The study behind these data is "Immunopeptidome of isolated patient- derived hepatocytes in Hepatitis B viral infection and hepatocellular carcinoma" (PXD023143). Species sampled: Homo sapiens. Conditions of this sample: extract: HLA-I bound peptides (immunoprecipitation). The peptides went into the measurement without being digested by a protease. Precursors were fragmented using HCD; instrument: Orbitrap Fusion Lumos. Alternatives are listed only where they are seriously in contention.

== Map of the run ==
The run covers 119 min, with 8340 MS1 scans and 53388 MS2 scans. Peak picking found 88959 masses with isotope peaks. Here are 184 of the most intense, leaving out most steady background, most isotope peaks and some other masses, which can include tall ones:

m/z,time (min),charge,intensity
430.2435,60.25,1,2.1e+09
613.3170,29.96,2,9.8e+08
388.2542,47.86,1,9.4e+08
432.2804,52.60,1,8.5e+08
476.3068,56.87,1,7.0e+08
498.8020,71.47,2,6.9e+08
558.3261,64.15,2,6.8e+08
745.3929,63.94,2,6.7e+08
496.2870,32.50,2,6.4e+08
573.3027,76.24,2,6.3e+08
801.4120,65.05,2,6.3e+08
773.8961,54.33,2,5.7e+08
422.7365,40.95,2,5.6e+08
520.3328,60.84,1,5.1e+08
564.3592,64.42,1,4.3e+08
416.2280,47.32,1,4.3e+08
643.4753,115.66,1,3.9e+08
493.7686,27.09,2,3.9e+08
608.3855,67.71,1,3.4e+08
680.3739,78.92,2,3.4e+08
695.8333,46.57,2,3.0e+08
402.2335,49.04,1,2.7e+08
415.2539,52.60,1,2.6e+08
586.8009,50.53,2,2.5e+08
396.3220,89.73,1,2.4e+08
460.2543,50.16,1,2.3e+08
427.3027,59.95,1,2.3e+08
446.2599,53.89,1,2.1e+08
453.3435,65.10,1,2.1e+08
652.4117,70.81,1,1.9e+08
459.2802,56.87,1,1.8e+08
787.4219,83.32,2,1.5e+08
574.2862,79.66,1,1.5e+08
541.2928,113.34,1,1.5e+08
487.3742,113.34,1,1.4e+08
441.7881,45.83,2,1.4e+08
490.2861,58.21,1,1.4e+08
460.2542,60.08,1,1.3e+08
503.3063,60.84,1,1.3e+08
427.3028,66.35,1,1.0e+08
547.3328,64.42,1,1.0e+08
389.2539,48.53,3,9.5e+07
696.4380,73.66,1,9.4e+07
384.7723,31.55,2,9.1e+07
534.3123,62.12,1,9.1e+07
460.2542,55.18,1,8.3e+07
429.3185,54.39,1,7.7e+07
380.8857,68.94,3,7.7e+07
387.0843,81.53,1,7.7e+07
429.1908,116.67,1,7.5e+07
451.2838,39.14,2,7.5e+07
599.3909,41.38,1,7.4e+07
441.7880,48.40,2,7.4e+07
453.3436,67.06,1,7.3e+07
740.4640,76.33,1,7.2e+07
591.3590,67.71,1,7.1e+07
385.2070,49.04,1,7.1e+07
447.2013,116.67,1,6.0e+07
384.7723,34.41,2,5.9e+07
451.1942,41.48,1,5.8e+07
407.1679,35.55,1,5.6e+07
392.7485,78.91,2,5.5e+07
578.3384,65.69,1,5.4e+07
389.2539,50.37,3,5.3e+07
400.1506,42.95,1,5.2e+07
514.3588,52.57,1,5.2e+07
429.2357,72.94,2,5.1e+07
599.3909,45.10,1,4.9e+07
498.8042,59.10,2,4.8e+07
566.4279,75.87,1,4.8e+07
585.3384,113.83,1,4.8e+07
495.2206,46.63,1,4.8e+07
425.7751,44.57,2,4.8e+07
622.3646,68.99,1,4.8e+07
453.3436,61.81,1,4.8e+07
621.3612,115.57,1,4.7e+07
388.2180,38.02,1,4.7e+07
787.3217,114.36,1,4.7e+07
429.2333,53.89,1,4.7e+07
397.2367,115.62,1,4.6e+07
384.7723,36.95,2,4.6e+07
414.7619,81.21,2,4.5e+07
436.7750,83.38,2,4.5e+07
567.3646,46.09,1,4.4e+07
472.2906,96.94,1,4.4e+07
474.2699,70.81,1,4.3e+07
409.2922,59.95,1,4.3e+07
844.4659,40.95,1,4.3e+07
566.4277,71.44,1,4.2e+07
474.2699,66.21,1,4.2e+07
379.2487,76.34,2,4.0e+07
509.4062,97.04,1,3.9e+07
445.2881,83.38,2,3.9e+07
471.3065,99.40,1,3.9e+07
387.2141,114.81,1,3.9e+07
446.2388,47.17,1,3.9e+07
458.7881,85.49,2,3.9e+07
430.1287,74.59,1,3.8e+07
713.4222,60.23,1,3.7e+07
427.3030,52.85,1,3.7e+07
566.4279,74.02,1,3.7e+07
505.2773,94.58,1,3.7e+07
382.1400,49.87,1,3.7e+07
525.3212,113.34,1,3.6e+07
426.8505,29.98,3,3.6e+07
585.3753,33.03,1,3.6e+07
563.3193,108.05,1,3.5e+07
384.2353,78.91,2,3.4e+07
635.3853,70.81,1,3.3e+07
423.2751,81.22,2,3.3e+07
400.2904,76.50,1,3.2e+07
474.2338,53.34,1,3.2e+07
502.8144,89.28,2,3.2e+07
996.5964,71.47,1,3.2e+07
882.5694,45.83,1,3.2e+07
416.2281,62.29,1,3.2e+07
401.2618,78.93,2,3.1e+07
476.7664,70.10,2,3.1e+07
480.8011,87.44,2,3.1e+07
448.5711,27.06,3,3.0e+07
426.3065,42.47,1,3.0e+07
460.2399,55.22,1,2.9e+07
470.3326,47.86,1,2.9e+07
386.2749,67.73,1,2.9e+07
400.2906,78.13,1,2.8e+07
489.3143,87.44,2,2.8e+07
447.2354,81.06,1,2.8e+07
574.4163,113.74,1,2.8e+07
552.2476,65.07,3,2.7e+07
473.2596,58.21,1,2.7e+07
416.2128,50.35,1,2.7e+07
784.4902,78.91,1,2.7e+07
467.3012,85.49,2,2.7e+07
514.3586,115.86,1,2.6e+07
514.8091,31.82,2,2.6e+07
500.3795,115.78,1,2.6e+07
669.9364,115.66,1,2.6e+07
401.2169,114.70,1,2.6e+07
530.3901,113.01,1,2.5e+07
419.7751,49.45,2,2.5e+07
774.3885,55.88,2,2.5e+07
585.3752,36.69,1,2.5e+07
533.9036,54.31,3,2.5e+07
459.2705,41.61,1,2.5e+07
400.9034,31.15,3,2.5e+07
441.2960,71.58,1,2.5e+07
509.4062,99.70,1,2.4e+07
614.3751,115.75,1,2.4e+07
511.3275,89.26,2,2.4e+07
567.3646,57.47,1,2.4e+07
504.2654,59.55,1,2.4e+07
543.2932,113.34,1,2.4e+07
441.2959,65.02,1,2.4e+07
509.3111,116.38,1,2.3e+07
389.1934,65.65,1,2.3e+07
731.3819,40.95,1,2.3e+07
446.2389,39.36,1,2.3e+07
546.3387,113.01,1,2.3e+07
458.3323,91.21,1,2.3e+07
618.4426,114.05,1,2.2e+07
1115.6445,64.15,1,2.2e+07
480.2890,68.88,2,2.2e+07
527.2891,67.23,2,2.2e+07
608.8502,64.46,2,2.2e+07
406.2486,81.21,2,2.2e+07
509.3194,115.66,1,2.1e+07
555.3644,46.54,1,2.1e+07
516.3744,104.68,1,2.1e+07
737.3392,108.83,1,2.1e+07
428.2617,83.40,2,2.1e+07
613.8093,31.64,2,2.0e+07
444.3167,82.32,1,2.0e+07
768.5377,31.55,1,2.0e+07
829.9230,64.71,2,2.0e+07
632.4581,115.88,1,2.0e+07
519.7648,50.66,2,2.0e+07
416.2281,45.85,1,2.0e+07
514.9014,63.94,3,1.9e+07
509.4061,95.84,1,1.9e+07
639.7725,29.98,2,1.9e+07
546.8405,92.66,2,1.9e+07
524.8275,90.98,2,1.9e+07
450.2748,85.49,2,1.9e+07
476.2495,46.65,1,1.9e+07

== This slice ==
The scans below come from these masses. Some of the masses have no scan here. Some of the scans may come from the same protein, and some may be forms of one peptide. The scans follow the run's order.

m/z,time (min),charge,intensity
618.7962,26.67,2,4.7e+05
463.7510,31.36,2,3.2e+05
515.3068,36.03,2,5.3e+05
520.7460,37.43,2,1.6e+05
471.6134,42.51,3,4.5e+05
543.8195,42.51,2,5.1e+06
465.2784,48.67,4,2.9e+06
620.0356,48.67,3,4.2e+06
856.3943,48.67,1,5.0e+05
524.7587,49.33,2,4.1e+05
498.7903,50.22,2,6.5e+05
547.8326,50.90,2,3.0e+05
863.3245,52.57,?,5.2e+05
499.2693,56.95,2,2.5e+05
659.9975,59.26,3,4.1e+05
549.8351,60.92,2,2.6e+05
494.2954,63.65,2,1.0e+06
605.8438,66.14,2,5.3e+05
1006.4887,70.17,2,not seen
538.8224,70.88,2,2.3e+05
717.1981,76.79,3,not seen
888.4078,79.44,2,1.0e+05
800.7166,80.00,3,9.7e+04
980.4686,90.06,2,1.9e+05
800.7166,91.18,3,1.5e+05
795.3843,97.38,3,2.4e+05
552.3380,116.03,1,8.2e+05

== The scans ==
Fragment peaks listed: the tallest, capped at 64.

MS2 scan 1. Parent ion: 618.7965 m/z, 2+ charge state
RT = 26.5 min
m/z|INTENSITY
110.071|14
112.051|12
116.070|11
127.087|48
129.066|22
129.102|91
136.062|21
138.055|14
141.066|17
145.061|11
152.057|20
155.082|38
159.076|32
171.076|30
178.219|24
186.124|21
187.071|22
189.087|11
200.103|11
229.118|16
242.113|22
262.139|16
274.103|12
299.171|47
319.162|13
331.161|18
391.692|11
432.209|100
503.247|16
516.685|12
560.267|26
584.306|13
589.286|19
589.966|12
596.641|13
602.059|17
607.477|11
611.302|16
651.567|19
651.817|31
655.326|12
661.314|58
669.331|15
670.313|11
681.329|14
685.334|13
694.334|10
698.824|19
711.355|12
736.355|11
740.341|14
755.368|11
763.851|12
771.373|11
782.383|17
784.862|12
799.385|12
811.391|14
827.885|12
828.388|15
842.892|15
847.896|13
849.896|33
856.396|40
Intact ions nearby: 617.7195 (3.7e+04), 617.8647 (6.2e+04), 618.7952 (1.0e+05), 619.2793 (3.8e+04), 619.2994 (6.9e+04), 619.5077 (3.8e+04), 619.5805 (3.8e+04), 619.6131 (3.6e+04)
Matches: unknown

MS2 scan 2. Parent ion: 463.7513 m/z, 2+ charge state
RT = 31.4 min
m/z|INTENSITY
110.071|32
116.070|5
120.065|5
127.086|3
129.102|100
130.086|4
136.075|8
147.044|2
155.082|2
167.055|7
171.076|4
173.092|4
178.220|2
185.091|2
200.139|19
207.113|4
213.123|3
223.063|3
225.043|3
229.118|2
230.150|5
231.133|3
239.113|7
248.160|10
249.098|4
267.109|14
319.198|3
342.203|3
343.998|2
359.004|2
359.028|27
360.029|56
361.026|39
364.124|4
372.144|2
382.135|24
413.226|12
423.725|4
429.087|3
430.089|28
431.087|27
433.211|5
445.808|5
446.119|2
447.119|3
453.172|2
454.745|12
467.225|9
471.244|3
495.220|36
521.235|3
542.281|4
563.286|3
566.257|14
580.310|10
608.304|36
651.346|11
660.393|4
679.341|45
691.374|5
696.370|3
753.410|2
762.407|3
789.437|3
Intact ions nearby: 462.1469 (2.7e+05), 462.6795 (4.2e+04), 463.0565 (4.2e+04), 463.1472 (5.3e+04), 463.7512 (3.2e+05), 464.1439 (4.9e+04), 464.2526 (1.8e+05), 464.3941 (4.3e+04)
Matches: {"HEDILAKT": "confident"}
From: 2-oxoadipate dehydrogenase complex component E1 (DHTKD1, Q96HY7)
Peak assignments:
m/z 120.065: y1
m/z 248.160: y2
m/z 319.198: y3
m/z 660.393: y6
m/z 789.437: y7
m/z 267.109: b2
m/z 382.135: b3
m/z 495.220: b4
m/z 608.304: b5
m/z 679.341: b6
m/z 230.150: y2-18
m/z 231.133: y2-17
m/z 249.098: b2-18
m/z 364.124: b3-18
m/z 239.113: a2
m/z 467.225: a4
m/z 580.310: a5
m/z 651.346: a6
m/z 454.745: prec-18(2+)
m/z 342.203: int. DIL
m/z 471.244: int. EDIL
m/z 110.071: imm. H

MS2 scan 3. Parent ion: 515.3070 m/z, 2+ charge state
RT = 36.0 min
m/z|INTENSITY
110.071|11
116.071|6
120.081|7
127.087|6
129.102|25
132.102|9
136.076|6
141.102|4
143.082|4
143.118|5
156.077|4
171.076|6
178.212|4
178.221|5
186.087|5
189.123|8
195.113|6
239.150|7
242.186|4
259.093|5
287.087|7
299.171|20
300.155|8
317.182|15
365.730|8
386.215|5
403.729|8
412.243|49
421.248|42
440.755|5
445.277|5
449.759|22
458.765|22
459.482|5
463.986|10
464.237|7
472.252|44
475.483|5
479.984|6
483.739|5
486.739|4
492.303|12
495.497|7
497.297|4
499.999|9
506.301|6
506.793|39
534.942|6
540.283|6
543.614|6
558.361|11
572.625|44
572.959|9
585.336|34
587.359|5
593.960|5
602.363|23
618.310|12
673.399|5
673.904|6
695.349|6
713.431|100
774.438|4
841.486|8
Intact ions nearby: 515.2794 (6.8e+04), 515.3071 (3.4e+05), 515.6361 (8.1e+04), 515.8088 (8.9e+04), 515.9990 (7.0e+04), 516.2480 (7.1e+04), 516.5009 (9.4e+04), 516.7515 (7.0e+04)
Matches: {"VRTDLKQGL": "confident"}
From: Caprin-1 (CAPRIN1, Q14444)
Peak assignments:
m/z 132.102: y1
m/z 189.123: y2
m/z 317.182: y3
m/z 445.277: y4
m/z 558.361: y5
m/z 774.438: y7
m/z 472.252: b4
m/z 585.336: b5
m/z 713.431: b6
m/z 841.486: b7
m/z 421.248: b7(2+)
m/z 449.759: b8(2+)
m/z 299.171: y3-18
m/z 300.155: y3-17
m/z 239.150: b2-17
m/z 412.243: b7-18(2+)
m/z 440.755: b8-18(2+)
m/z 506.301: prec-18(2+)
m/z 506.793: prec-17(2+)
m/z 186.087: int. QG
m/z 242.186: int. LK

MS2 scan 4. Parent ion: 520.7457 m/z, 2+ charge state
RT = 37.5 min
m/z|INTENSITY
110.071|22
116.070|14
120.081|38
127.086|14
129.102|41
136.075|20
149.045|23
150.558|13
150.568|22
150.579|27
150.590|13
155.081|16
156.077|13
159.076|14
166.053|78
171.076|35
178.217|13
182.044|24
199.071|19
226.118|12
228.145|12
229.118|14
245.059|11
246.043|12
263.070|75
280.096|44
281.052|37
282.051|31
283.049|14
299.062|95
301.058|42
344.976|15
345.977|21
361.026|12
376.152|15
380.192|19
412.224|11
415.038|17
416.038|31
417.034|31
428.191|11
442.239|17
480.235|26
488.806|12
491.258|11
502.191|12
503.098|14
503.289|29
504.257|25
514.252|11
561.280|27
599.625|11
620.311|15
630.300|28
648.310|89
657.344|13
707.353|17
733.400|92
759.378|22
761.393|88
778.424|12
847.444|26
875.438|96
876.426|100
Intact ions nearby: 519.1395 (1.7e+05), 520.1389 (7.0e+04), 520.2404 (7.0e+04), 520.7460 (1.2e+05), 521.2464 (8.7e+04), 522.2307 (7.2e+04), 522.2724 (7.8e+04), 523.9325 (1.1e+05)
Matches: {"ARFEGSLNM(+15.99)": "confident"}
From: Tubulin epsilon chain (TUBE1, Q9UJT0)
Peak assignments:
m/z 166.053: y1
m/z 280.096: y2
m/z 228.145: b2
m/z 504.257: b4
m/z 561.280: b5
m/z 648.310: b6
m/z 761.393: b7
m/z 875.438: b8
m/z 263.070: y2-17
m/z 376.152: y3-17
m/z 630.300: b6-18
m/z 620.311: a6
m/z 733.400: a7
m/z 847.444: a8
m/z 120.081: imm. F

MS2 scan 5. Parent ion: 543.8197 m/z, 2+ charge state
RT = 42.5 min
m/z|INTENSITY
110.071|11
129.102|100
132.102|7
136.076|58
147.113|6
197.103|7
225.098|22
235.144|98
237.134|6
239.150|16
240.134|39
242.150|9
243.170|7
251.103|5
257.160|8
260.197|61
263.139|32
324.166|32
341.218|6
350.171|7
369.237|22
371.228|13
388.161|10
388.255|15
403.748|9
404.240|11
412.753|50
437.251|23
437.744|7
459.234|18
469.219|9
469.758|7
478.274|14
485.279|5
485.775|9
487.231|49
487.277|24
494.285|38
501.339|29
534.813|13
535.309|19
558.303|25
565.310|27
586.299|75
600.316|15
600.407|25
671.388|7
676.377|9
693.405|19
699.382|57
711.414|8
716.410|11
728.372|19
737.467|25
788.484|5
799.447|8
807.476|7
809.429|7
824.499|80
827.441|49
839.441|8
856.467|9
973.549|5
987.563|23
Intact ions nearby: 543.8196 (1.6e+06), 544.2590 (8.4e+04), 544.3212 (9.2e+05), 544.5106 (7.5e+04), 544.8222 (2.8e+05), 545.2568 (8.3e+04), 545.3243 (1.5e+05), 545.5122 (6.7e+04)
Matches: {"VYSHVIQKL": "confident"}
From: L-serine dehydratase/L-threonine deaminase (SDS, P20132)
Peak assignments:
m/z 132.102: y1
m/z 260.197: y2
m/z 388.255: y3
m/z 501.339: y4
m/z 600.407: y5
m/z 737.467: y6
m/z 369.237: y6(2+)
m/z 824.499: y7
m/z 412.753: y7(2+)
m/z 987.563: y8
m/z 494.285: y8(2+)
m/z 263.139: b2
m/z 350.171: b3
m/z 487.231: b4
m/z 586.299: b5
m/z 699.382: b6
m/z 827.441: b7
m/z 478.274: b8(2+)
m/z 243.170: y2-17
m/z 371.228: y3-17
m/z 807.476: y7-17
m/z 403.748: y7-18(2+)
m/z 404.240: y7-17(2+)
m/z 485.279: y8-18(2+)
m/z 485.775: y8-17(2+)
m/z 469.219: b4-18
m/z 809.429: b7-18
m/z 469.758: b8-17(2+)
m/z 235.144: a2
m/z 459.234: a4
m/z 558.303: a5
m/z 671.388: a6
m/z 799.447: a7
m/z 534.813: prec-18(2+)
m/z 535.309: prec-17(2+)
m/z 197.103: int. SH-28
m/z 225.098: int. SH
m/z 237.134: int. HV
m/z 242.150: int. IQ
m/z 251.103: int. YS
m/z 257.160: int. QK
m/z 324.166: int. SHV
m/z 341.218: int. VIQ
m/z 388.161: int. YSH
m/z 437.251: int. SHVI
m/z 110.071: imm. H
m/z 136.076: imm. Y

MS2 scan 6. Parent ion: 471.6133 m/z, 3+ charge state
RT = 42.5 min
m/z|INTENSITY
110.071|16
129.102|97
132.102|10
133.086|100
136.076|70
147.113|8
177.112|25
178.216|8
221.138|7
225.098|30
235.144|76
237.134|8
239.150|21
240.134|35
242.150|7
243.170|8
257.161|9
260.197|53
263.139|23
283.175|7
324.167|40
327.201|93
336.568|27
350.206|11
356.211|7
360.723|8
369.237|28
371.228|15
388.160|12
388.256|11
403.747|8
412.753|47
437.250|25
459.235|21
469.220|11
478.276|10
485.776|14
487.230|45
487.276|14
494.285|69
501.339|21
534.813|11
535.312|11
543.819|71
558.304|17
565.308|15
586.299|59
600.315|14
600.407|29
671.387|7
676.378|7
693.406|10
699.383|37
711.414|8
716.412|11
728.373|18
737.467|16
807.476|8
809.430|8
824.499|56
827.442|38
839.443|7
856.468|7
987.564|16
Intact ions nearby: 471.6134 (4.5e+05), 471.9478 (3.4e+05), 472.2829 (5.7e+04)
Relative to scan 5, the neutral mass is about 326.19 Da heavier. Shared peaks include that scan's y4, y5, y6, y6(2+), y7, y7(2+), y8 and y8(2+).
Matches: {"ALAAVYSHVIQKL": "confident"}
From: L-serine dehydratase/L-threonine deaminase (SDS, P20132)
Peak assignments:
m/z 132.102: y1
m/z 260.197: y2
m/z 388.256: y3
m/z 501.339: y4
m/z 600.407: y5
m/z 737.467: y6
m/z 369.237: y6(2+)
m/z 824.499: y7
m/z 412.753: y7(2+)
m/z 987.564: y8
m/z 494.285: y8(2+)
m/z 543.819: y9(2+)
m/z 327.201: b4
m/z 243.170: y2-17
m/z 371.228: y3-17
m/z 360.723: y6-17(2+)
m/z 807.476: y7-17
m/z 403.747: y7-18(2+)
m/z 485.776: y8-17(2+)
m/z 534.813: y9-18(2+)
m/z 225.098: int. SH
m/z 235.144: int. VY-28
m/z 237.134: int. HV
m/z 242.150: int. IQ
m/z 257.161: int. QK
m/z 263.139: int. VY
m/z 324.167: int. SHV
m/z 388.160: int. YSH
m/z 437.250: int. SHVI
m/z 478.276: int. HVIQ
m/z 487.230: int. VYSH
m/z 110.071: imm. H
m/z 136.076: imm. Y
m/z 535.312: y9-18(2+) iso1

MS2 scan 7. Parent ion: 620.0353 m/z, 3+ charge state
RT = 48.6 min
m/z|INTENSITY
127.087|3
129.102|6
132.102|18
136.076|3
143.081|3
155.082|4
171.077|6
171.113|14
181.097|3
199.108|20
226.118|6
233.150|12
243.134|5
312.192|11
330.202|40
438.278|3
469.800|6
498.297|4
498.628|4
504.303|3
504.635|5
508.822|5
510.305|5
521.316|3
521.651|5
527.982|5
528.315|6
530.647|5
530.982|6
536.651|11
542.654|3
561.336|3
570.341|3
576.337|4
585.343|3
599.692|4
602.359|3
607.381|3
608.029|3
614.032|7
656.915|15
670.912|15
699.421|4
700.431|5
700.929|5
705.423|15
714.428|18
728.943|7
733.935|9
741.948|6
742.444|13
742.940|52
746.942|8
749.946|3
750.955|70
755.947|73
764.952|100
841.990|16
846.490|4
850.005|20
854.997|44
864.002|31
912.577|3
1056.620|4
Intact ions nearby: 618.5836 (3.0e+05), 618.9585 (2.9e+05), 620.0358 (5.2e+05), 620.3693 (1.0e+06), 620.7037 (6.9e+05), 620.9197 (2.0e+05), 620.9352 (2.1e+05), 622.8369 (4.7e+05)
Matches: {"IVRYTRKVPQVSTPTL": "probable"}
From: Albumin (ALB, P02769, Bos taurus), a common contaminant
Peak assignments:
m/z 132.102: y1
m/z 233.150: y2
m/z 330.202: y3
m/z 508.822: b8(2+)
m/z 670.912: b11(2+)
m/z 714.428: b12(2+)
m/z 764.952: b13(2+)
m/z 864.002: b15(2+)
m/z 312.192: y3-18
m/z 705.423: b12-18(2+)
m/z 755.947: b13-18(2+)
m/z 854.997: b15-18(2+)
m/z 614.032: prec-18(3+)
m/z 171.113: int. TP-28
m/z 181.097: int. TP-18
m/z 199.108: int. TP
m/z 226.118: int. PQ
m/z 136.076: imm. Y

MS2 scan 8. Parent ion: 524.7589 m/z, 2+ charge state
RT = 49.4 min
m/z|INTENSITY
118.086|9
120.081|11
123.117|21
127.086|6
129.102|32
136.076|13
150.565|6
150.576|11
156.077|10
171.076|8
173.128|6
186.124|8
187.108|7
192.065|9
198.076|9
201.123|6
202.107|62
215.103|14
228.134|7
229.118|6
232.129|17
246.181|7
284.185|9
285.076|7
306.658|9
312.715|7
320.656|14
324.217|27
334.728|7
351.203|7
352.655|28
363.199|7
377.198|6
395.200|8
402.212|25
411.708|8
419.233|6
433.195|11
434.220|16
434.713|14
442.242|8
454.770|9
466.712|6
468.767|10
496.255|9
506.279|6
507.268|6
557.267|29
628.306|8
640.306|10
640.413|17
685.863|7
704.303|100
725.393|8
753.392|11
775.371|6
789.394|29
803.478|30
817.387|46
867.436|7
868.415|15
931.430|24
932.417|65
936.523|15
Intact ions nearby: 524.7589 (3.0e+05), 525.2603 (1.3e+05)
Matches: {"GRIDDM(+15.99)LNV": "confident"}
From: Acetyl-coenzyme A synthetase, cytoplasmic (ACSS2, Q9NR19)
Peak assignments:
m/z 118.086: y1
m/z 232.129: y2
m/z 442.242: b4
m/z 557.267: b5
m/z 704.303: b6
m/z 352.655: b6(2+)
m/z 817.387: b7
m/z 931.430: b8
m/z 215.103: y2-17
m/z 640.306: b6-64
m/z 753.392: b7-64
m/z 867.436: b8-64
m/z 789.394: a7

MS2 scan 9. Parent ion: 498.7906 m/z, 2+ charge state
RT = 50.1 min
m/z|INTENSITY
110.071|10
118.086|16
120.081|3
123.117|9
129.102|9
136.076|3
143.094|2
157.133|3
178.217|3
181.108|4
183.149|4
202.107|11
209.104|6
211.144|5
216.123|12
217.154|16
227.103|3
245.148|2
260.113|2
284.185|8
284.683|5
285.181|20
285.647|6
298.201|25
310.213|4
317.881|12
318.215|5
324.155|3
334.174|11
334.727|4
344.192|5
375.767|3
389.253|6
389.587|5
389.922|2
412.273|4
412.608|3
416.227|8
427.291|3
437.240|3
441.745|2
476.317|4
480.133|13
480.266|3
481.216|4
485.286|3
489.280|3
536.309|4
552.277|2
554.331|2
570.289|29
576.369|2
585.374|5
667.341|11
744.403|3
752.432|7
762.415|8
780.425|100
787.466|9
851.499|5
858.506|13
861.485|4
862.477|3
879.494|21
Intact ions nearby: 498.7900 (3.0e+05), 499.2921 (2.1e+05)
Matches: {"KSQPEPLVV": "confident"}
From: Methanethiol oxidase (SELENBP1, Q13228)
Peak assignments:
m/z 118.086: y1
m/z 217.154: y2
m/z 427.291: y4
m/z 344.192: b3
m/z 570.289: b5
m/z 285.647: b5(2+)
m/z 667.341: b6
m/z 334.174: b6(2+)
m/z 780.425: b7
m/z 879.494: b8
m/z 552.277: b5-18
m/z 762.415: b7-18
m/z 861.485: b8-18
m/z 752.432: a7
m/z 851.499: a8
m/z 183.149: int. PL-28
m/z 211.144: int. PL
m/z 227.103: int. PE
m/z 310.213: int. PLV
m/z 324.155: int. PEP
m/z 437.240: int. PEPL
m/z 536.309: int. PEPLV

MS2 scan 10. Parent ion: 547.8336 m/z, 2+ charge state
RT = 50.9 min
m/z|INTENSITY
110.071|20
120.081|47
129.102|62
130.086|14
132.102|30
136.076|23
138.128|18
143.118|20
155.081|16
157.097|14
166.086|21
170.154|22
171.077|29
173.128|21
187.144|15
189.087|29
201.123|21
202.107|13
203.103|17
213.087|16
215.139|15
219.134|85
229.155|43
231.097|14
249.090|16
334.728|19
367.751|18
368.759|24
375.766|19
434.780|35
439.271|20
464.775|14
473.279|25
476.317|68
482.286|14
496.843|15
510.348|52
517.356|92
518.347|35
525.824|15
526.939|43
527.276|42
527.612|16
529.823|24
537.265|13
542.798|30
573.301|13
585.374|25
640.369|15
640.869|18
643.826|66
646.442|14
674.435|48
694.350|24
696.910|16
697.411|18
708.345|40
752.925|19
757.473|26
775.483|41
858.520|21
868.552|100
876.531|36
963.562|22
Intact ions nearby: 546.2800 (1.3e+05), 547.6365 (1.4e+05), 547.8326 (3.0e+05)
Matches: {"KRLYITTSL": "confident"}
From: Methanethiol oxidase (SELENBP1, Q13228)
Peak assignments:
m/z 132.102: y1
m/z 219.134: y2
m/z 674.435: b5
m/z 775.483: b6
m/z 876.531: b7
m/z 963.562: b8
m/z 482.286: b8(2+)
m/z 201.123: y2-18
m/z 757.473: b6-18
m/z 858.520: b7-18
m/z 473.279: b8-18(2+)
m/z 646.442: a5
m/z 136.076: imm. Y

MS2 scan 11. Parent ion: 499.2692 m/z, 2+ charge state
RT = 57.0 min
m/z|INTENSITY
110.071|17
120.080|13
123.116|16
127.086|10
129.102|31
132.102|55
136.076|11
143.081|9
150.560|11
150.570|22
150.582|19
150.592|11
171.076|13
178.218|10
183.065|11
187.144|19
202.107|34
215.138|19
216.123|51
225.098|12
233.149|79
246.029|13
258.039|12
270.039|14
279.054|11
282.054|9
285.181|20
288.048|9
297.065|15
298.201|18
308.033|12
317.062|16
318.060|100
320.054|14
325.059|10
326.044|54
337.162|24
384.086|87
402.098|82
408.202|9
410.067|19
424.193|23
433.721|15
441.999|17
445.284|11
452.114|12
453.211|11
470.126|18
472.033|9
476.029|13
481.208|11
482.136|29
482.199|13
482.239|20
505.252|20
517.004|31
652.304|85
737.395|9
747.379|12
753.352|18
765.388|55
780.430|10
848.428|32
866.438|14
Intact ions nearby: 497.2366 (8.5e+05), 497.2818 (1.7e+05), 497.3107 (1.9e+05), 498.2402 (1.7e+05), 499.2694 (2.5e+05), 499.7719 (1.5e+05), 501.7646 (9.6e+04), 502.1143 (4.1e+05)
Matches: {"AQHSVELTL": "confident"}
From: Exocyst complex component 1 (EXOC1, Q9NV70)
Peak assignments:
m/z 132.102: y1
m/z 233.149: y2
m/z 337.162: b3
m/z 424.193: b4
m/z 652.304: b6
m/z 765.388: b7
m/z 866.438: b8
m/z 433.721: b8(2+)
m/z 215.138: y2-18
m/z 780.430: y7-18
m/z 505.252: b5-18
m/z 747.379: b7-18
m/z 848.428: b8-18
m/z 737.395: a7
m/z 453.211: int. HSVE
m/z 110.071: imm. H

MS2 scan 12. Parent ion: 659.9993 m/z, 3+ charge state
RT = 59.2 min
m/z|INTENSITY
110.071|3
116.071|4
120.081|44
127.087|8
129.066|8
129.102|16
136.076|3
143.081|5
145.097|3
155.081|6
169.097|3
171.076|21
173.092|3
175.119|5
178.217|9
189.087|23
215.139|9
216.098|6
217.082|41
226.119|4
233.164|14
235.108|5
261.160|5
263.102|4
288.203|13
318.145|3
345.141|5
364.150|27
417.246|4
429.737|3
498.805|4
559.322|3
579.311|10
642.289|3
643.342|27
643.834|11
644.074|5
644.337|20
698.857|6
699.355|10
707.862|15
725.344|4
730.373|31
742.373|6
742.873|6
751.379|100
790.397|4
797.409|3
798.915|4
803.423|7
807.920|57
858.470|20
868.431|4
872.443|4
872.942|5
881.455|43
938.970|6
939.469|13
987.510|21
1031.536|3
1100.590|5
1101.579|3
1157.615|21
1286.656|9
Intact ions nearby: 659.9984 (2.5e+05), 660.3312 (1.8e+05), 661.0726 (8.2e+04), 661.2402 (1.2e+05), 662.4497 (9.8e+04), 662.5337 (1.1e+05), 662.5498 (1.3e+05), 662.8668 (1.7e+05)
Matches: {"TDFLSQEGLEKSPEEIR": "confident"}
From: 3-mercaptopyruvate sulfurtransferase (MPST, P25325)
Peak assignments:
m/z 175.119: y1
m/z 288.203: y2
m/z 417.246: y3
m/z 643.342: y5
m/z 730.373: y6
m/z 858.470: y7
m/z 429.737: y7(2+)
m/z 987.510: y8
m/z 1100.590: y9
m/z 1157.615: y10
m/z 579.311: y10(2+)
m/z 1286.656: y11
m/z 643.834: y11(2+)
m/z 707.862: y12(2+)
m/z 751.379: y13(2+)
m/z 807.920: y14(2+)
m/z 881.455: y15(2+)
m/z 938.970: y16(2+)
m/z 217.082: b2
m/z 364.150: b3
m/z 698.857: y12-18(2+)
m/z 699.355: y12-17(2+)
m/z 742.373: y13-18(2+)
m/z 798.915: y14-18(2+)
m/z 872.443: y15-18(2+)
m/z 872.942: y15-17(2+)
m/z 189.087: a2
m/z 216.098: int. SQ
m/z 233.164: int. FL-28
m/z 235.108: int. DF-28
m/z 261.160: int. FL
m/z 263.102: int. DF
m/z 345.141: int. SQE
m/z 120.081: imm. F
m/z 742.873: y13-18(2+) iso1
m/z 939.469: y16(2+) iso1

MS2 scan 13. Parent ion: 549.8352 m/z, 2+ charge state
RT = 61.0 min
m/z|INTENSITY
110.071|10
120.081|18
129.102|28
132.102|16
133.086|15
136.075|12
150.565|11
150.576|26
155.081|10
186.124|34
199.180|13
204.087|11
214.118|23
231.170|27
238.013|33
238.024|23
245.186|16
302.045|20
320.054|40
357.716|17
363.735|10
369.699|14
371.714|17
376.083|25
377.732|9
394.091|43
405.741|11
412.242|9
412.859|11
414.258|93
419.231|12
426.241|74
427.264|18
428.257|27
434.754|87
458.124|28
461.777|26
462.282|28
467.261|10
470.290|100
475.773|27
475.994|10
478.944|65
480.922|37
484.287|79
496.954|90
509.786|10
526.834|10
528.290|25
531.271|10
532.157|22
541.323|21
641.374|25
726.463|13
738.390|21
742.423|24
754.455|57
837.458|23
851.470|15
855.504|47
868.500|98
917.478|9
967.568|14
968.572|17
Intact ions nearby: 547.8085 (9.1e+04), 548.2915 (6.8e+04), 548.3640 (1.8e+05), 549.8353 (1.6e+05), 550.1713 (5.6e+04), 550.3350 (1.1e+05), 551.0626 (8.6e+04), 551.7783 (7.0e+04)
Matches: {"KRQDLLNVL": "probable"}
From: PAT complex subunit CCDC47 (CCDC47, Q96A33)
Peak assignments:
m/z 132.102: y1
m/z 231.170: y2
m/z 528.290: b4
m/z 641.374: b5
m/z 754.455: b6
m/z 377.732: b6(2+)
m/z 868.500: b7
m/z 434.754: b7(2+)
m/z 967.568: b8
m/z 484.287: b8(2+)
m/z 851.470: b7-17
m/z 426.241: b7-17(2+)
m/z 475.773: b8-17(2+)
m/z 726.463: a6
m/z 541.323: prec-17(2+)

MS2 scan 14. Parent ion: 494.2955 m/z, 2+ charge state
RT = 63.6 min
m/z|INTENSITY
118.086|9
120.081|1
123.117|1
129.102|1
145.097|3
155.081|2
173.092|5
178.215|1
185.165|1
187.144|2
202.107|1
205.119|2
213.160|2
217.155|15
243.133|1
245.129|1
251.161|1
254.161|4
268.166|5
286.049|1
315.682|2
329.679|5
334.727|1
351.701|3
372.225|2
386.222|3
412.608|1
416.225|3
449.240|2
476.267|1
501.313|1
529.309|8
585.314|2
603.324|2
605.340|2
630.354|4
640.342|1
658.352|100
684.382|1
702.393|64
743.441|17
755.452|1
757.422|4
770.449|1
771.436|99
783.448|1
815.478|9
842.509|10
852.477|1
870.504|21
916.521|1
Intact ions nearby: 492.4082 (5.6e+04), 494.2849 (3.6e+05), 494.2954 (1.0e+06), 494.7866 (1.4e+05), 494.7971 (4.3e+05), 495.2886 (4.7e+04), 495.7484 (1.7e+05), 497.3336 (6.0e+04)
Matches: {"SRTAIEIVV": "probable"}
From: Phosphoglucomutase-like protein 5 (PGM5, Q15124)
Peak assignments:
m/z 118.086: y1
m/z 217.155: y2
m/z 416.225: b4
m/z 529.309: b5
m/z 658.352: b6
m/z 329.679: b6(2+)
m/z 771.436: b7
m/z 386.222: b7(2+)
m/z 870.504: b8
m/z 640.342: b6-18
m/z 501.313: a5
m/z 630.354: a6
m/z 743.441: a7
m/z 842.509: a8
m/z 145.097: int. TA-28
m/z 155.081: int. TA-18
m/z 173.092: int. TA
m/z 185.165: int. IV-28
m/z 213.160: int. IV
m/z 243.133: int. IE

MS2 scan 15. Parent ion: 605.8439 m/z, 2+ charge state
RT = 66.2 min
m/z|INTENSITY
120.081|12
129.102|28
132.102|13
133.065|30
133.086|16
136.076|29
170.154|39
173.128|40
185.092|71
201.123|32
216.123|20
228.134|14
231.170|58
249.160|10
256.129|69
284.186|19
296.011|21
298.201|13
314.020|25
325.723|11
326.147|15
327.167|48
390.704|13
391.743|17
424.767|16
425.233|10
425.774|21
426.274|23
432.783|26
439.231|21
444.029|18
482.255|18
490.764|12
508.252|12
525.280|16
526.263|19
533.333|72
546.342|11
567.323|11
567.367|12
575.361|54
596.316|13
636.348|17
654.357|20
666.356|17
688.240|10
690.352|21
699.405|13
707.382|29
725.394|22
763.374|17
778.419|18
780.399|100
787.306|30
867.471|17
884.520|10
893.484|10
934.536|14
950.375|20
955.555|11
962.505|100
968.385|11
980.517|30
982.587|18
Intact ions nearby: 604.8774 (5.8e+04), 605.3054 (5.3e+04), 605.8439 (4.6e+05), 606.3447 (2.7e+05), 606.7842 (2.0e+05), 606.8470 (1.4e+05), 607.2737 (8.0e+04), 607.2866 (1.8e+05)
Matches: {"(+42.01)-AAAAKPNNLSLV": "confident"}
From: Sorbitol dehydrogenase (SORD, Q00796)
Peak assignments:
m/z 231.170: y2
m/z 884.520: y8
m/z 955.555: y9
m/z 185.092: b2
m/z 256.129: b3
m/z 327.167: b4
m/z 666.356: b7
m/z 780.399: b8
m/z 390.704: b8(2+)
m/z 893.484: b9
m/z 980.517: b10
m/z 490.764: b10(2+)
m/z 763.374: b8-17
m/z 962.505: b10-18
m/z 228.134: a3
m/z 326.147: int. PNN
m/z 439.231: int. PNNL
m/z 526.263: int. PNNLS

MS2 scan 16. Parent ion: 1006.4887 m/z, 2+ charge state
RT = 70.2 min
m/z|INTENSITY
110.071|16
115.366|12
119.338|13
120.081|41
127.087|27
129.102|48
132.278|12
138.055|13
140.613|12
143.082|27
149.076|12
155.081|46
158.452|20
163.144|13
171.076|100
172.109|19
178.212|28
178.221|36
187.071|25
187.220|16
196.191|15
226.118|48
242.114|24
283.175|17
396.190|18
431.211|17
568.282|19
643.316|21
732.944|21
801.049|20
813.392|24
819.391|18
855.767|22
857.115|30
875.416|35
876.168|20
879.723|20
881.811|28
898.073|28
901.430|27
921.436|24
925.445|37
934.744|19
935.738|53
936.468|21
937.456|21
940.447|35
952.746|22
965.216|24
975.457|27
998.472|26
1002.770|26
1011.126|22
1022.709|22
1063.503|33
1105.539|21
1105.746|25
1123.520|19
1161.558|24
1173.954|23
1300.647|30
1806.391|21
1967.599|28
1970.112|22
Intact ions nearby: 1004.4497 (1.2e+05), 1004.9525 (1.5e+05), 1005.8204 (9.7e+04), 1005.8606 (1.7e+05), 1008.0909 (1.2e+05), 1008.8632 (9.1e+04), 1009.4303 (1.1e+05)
Matches: no peptide assigned

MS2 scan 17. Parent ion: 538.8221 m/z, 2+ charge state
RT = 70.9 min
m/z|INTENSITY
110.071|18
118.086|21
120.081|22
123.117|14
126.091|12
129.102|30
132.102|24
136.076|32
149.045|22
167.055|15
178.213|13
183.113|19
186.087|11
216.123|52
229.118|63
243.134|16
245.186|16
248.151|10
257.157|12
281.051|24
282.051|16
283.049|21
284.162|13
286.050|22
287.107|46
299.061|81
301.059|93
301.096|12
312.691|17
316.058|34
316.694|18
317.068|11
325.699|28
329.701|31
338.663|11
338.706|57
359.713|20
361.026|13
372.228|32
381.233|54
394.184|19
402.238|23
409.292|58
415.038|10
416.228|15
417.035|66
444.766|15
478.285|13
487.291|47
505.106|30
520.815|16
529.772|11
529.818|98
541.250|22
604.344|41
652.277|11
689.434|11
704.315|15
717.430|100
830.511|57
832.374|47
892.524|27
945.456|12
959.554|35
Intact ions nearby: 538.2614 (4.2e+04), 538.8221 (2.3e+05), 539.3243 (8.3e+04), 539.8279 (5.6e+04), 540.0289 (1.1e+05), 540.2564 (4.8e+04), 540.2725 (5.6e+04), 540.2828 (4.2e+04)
Matches: no peptide assigned

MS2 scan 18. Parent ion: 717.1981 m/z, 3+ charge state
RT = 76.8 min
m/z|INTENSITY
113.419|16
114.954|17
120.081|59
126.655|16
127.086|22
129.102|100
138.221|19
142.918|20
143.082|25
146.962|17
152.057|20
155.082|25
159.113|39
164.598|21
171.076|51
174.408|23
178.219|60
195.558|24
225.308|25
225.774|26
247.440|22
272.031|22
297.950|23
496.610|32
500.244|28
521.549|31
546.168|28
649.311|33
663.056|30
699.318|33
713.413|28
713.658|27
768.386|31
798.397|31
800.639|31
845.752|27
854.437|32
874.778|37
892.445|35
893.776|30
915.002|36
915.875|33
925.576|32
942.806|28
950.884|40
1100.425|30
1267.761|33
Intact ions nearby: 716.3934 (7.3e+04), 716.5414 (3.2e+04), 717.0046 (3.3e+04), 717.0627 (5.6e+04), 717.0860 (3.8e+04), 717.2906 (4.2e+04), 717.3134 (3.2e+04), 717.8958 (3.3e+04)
Matches: not identified

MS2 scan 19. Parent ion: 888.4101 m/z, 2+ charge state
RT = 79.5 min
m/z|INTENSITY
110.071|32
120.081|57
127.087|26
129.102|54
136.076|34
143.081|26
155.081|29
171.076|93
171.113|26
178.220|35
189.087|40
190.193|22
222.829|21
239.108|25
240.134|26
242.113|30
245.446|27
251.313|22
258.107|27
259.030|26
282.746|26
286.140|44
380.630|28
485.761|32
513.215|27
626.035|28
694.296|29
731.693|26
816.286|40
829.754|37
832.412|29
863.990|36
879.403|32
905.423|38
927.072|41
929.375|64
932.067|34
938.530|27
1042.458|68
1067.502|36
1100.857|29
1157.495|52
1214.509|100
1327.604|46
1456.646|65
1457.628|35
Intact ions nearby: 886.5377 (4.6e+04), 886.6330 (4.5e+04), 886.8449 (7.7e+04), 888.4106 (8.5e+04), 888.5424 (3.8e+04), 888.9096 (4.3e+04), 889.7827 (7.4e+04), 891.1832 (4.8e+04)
Matches: {"HDYDGNNLLDGLELST": "probable"}
From: Multiple coagulation factor deficiency protein 2 (MCFD2, Q8NI22)
Peak assignments:
m/z 816.286: b7
m/z 929.375: b8
m/z 1042.458: b9
m/z 1157.495: b10
m/z 1214.509: b11
m/z 1327.604: b12
m/z 1456.646: b13
m/z 189.087: y2-18
m/z 513.215: b9-17(2+)
m/z 879.403: prec-18(2+)
m/z 286.140: int. LDG
m/z 110.071: imm. H
m/z 136.076: imm. Y

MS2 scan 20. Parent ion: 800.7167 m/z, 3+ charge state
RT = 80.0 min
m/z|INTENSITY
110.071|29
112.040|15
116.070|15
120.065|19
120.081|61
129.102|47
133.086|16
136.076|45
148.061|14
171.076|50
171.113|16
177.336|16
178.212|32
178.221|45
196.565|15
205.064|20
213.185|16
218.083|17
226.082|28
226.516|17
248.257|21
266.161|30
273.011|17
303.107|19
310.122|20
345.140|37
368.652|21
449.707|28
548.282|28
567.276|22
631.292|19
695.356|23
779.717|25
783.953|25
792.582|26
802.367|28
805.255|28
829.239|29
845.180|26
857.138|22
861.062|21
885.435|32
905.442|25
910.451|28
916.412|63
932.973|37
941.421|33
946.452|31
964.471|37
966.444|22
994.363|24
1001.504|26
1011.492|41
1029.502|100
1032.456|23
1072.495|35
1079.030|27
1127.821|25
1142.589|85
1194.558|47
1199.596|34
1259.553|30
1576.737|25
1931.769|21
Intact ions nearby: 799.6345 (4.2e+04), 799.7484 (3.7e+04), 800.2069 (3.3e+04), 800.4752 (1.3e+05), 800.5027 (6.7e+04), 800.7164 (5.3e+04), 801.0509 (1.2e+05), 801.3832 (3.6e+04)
Matches: {"(+42.01)-SNTQAERSIIGM(+15.99)IDMFHKYT": "probable"}
From: Protein S100-A7 (S100A7, P31151) (or a close relative)
Peak assignments:
m/z 120.065: y1
m/z 548.282: y4
m/z 695.356: y5
m/z 941.421: y7
m/z 964.471: y16(2+)
m/z 1079.030: y18(2+)
m/z 345.140: b3
m/z 916.412: b8
m/z 1029.502: b9
m/z 1142.589: b10
m/z 1199.596: b11
m/z 1194.558: y10-64
m/z 226.082: b2-18
m/z 449.707: b8-18(2+)
m/z 1011.492: b9-18
m/z 1001.504: a9
m/z 110.071: imm. H
m/z 120.081: imm. F
m/z 136.076: imm. Y

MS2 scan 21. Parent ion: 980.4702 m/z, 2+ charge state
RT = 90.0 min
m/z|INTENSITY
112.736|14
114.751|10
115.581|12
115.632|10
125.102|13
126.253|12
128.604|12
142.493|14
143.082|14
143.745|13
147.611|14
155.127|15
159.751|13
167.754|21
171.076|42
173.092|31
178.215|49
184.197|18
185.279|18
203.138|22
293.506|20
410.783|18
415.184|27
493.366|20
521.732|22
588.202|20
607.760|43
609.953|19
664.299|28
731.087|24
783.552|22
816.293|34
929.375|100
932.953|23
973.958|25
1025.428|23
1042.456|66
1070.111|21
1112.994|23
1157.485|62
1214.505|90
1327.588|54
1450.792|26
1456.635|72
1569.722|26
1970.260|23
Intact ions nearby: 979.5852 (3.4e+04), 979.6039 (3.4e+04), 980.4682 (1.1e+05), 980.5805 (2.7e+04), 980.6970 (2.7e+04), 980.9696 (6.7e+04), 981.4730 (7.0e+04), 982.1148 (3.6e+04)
Against scan 19, this peptide measures about 184.12 Da heavier. The peaks in common include that scan's b7, b8, b9, b10, b11, b12 and b13.
Matches: {"HDYDGNNLLDGLELSTAI": "confident"}
From: Multiple coagulation factor deficiency protein 2 (MCFD2, Q8NI22)
Peak assignments:
m/z 203.138: y2
m/z 588.202: b5
m/z 816.293: b7
m/z 929.375: b8
m/z 1042.456: b9
m/z 521.732: b9(2+)
m/z 1157.485: b10
m/z 1214.505: b11
m/z 607.760: b11(2+)
m/z 1327.588: b12
m/z 664.299: b12(2+)
m/z 1456.635: b13
m/z 1569.722: b14
m/z 1025.428: b9-17
m/z 173.092: int. TA
m/z 415.184: int. DGLE

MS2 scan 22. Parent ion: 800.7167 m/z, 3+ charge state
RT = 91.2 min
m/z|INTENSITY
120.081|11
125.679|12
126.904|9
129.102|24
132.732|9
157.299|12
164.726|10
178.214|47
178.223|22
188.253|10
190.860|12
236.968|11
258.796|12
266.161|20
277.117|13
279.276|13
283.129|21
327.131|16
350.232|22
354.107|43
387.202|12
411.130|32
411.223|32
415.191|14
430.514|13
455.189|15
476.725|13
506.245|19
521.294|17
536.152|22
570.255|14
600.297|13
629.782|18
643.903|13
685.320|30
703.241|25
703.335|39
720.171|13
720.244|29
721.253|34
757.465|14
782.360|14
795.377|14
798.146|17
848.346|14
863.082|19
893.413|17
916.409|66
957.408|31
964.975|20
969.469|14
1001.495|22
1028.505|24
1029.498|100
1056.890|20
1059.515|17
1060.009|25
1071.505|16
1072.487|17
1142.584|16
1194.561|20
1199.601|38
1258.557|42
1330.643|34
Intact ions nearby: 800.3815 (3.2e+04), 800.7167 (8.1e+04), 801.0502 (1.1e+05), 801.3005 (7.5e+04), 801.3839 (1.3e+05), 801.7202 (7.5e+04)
Same precursor as scan 20, but 11 min later. A modification may sit on another residue here, which would move the fragments between the two sites. Recurring here: that scan's b8, b9, b10 and b11.
Matches: {"(+42.01)-SNTQAERSIIGMIDM(+15.99)FHKYT": "confident"}
From: Protein S100-A7 (S100A7, P31151) (or a close relative)
Peak assignments:
m/z 283.129: y2
m/z 411.223: y3
m/z 957.408: y7
m/z 1258.557: y10
m/z 629.782: y10(2+)
m/z 1028.505: y17(2+)
m/z 415.191: b7(2+)
m/z 916.409: b8
m/z 1029.498: b9
m/z 1142.584: b10
m/z 1199.601: b11
m/z 600.297: b11(2+)
m/z 1330.643: b12
m/z 1059.515: b18(2+)
m/z 893.413: y7-64
m/z 1194.561: y10-64
m/z 327.131: b3-18
m/z 455.189: b4-18
m/z 506.245: b9-18(2+)
m/z 1001.495: a9
m/z 120.081: imm. F
m/z 1060.009: b18(2+) iso1

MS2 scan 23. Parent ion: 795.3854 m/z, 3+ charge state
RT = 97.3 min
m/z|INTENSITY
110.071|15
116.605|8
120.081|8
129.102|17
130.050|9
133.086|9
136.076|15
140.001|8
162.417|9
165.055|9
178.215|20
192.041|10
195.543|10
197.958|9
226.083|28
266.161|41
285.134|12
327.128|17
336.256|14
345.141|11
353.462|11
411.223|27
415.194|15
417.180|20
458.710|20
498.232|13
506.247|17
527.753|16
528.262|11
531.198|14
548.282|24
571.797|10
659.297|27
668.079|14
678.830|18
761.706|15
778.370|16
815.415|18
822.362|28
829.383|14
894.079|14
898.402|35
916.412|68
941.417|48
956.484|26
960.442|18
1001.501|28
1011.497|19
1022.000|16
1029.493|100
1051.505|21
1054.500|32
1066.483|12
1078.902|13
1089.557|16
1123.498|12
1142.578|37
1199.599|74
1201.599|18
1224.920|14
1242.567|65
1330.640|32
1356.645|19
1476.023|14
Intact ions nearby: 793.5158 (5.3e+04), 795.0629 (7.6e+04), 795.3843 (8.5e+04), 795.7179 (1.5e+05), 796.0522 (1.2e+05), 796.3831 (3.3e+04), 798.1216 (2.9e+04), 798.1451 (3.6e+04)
Compared with scan 20, the neutral mass is about 15.99 Da lighter. Shared peaks include scan 20's b3, b8, b9, b10, b11, y4 and y7. Moved by the same mass, divided by the ion's charge: that scan's y16(2+) to 956.484.
Matches: {"(+42.01)-SNTQAERSIIGMIDMFHKYT": "confident"}
From: Protein S100-A7 (S100A7, P31151) (or a close relative)
Peak assignments:
m/z 411.223: y3
m/z 548.282: y4
m/z 941.417: y7
m/z 1054.500: y8
m/z 527.753: y8(2+)
m/z 1242.567: y10
m/z 956.484: y16(2+)
m/z 130.050: b1
m/z 345.141: b3
m/z 829.383: b7
m/z 415.194: b7(2+)
m/z 916.412: b8
m/z 458.710: b8(2+)
m/z 1029.493: b9
m/z 1142.578: b10
m/z 571.797: b10(2+)
m/z 1199.599: b11
m/z 1330.640: b12
m/z 1051.505: b18(2+)
m/z 226.083: b2-18
m/z 327.128: b3-18
m/z 898.402: b8-18
m/z 506.247: b9-18(2+)
m/z 1001.501: a9
m/z 266.161: int. HK
m/z 285.134: int. FH
m/z 417.180: int. GMID
m/z 531.198: int. DMFH
m/z 110.071: imm. H
m/z 120.081: imm. F
m/z 136.076: imm. Y

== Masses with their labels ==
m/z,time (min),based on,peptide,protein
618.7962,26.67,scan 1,unassigned,-
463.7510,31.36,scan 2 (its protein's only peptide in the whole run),HEDILAKT,DHTKD1 (rests on one peptide)
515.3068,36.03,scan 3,VRTDLKQGL,CAPRIN1
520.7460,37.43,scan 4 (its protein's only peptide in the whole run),ARFEGSLNM(+15.99),TUBE1 (rests on one peptide)
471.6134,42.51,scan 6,ALAAVYSHVIQKL,SDS
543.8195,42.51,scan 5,VYSHVIQKL,SDS
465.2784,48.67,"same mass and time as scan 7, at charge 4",IVRYTRKVPQVSTPTL,"ALB of Bos taurus, a contaminant"
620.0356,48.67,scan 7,IVRYTRKVPQVSTPTL,"ALB of Bos taurus, a contaminant"
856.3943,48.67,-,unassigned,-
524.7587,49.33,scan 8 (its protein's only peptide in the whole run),GRIDDM(+15.99)LNV,ACSS2 (rests on one peptide)
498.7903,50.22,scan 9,KSQPEPLVV,SELENBP1
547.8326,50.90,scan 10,KRLYITTSL,SELENBP1
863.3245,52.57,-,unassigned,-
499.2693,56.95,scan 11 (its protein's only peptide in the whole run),AQHSVELTL,EXOC1 (rests on one peptide)
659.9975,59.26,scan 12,TDFLSQEGLEKSPEEIR,MPST
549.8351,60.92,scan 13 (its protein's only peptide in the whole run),KRQDLLNVL,CCDC47 (rests on one peptide)
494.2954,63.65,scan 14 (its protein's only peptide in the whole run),SRTAIEIVV,PGM5 (rests on one peptide)
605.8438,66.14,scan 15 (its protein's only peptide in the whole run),(+42.01)-AAAAKPNNLSLV,SORD (rests on one peptide)
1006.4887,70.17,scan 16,unassigned,-
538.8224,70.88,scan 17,unassigned,-
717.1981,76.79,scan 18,unassigned,-
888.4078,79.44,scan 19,HDYDGNNLLDGLELST,MCFD2
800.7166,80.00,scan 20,(+42.01)-SNTQAERSIIGM(+15.99)IDMFHKYT,S100A7 (or a close relative)
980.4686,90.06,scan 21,HDYDGNNLLDGLELSTAI,MCFD2
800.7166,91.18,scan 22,(+42.01)-SNTQAERSIIGMIDM(+15.99)FHKYT,S100A7 (or a close relative)
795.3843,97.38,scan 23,(+42.01)-SNTQAERSIIGMIDMFHKYT,S100A7 (or a close relative)
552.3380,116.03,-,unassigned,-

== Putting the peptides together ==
- Scans 5 and 6: 2 peptides of L-serine dehydratase/L-threonine deaminase (SDS, P20132). These scans cover residues 273-285 of its 328 residues.
- Scans 9 and 10: 2 peptides of Methanethiol oxidase (SELENBP1, Q13228). These scans cover residues 370-378 and 397-405 of its 472 residues.
- Scans 19 and 21: 2 peptides of Multiple coagulation factor deficiency protein 2 (MCFD2, Q8NI22). These scans cover residues 80-97 of its 146 residues.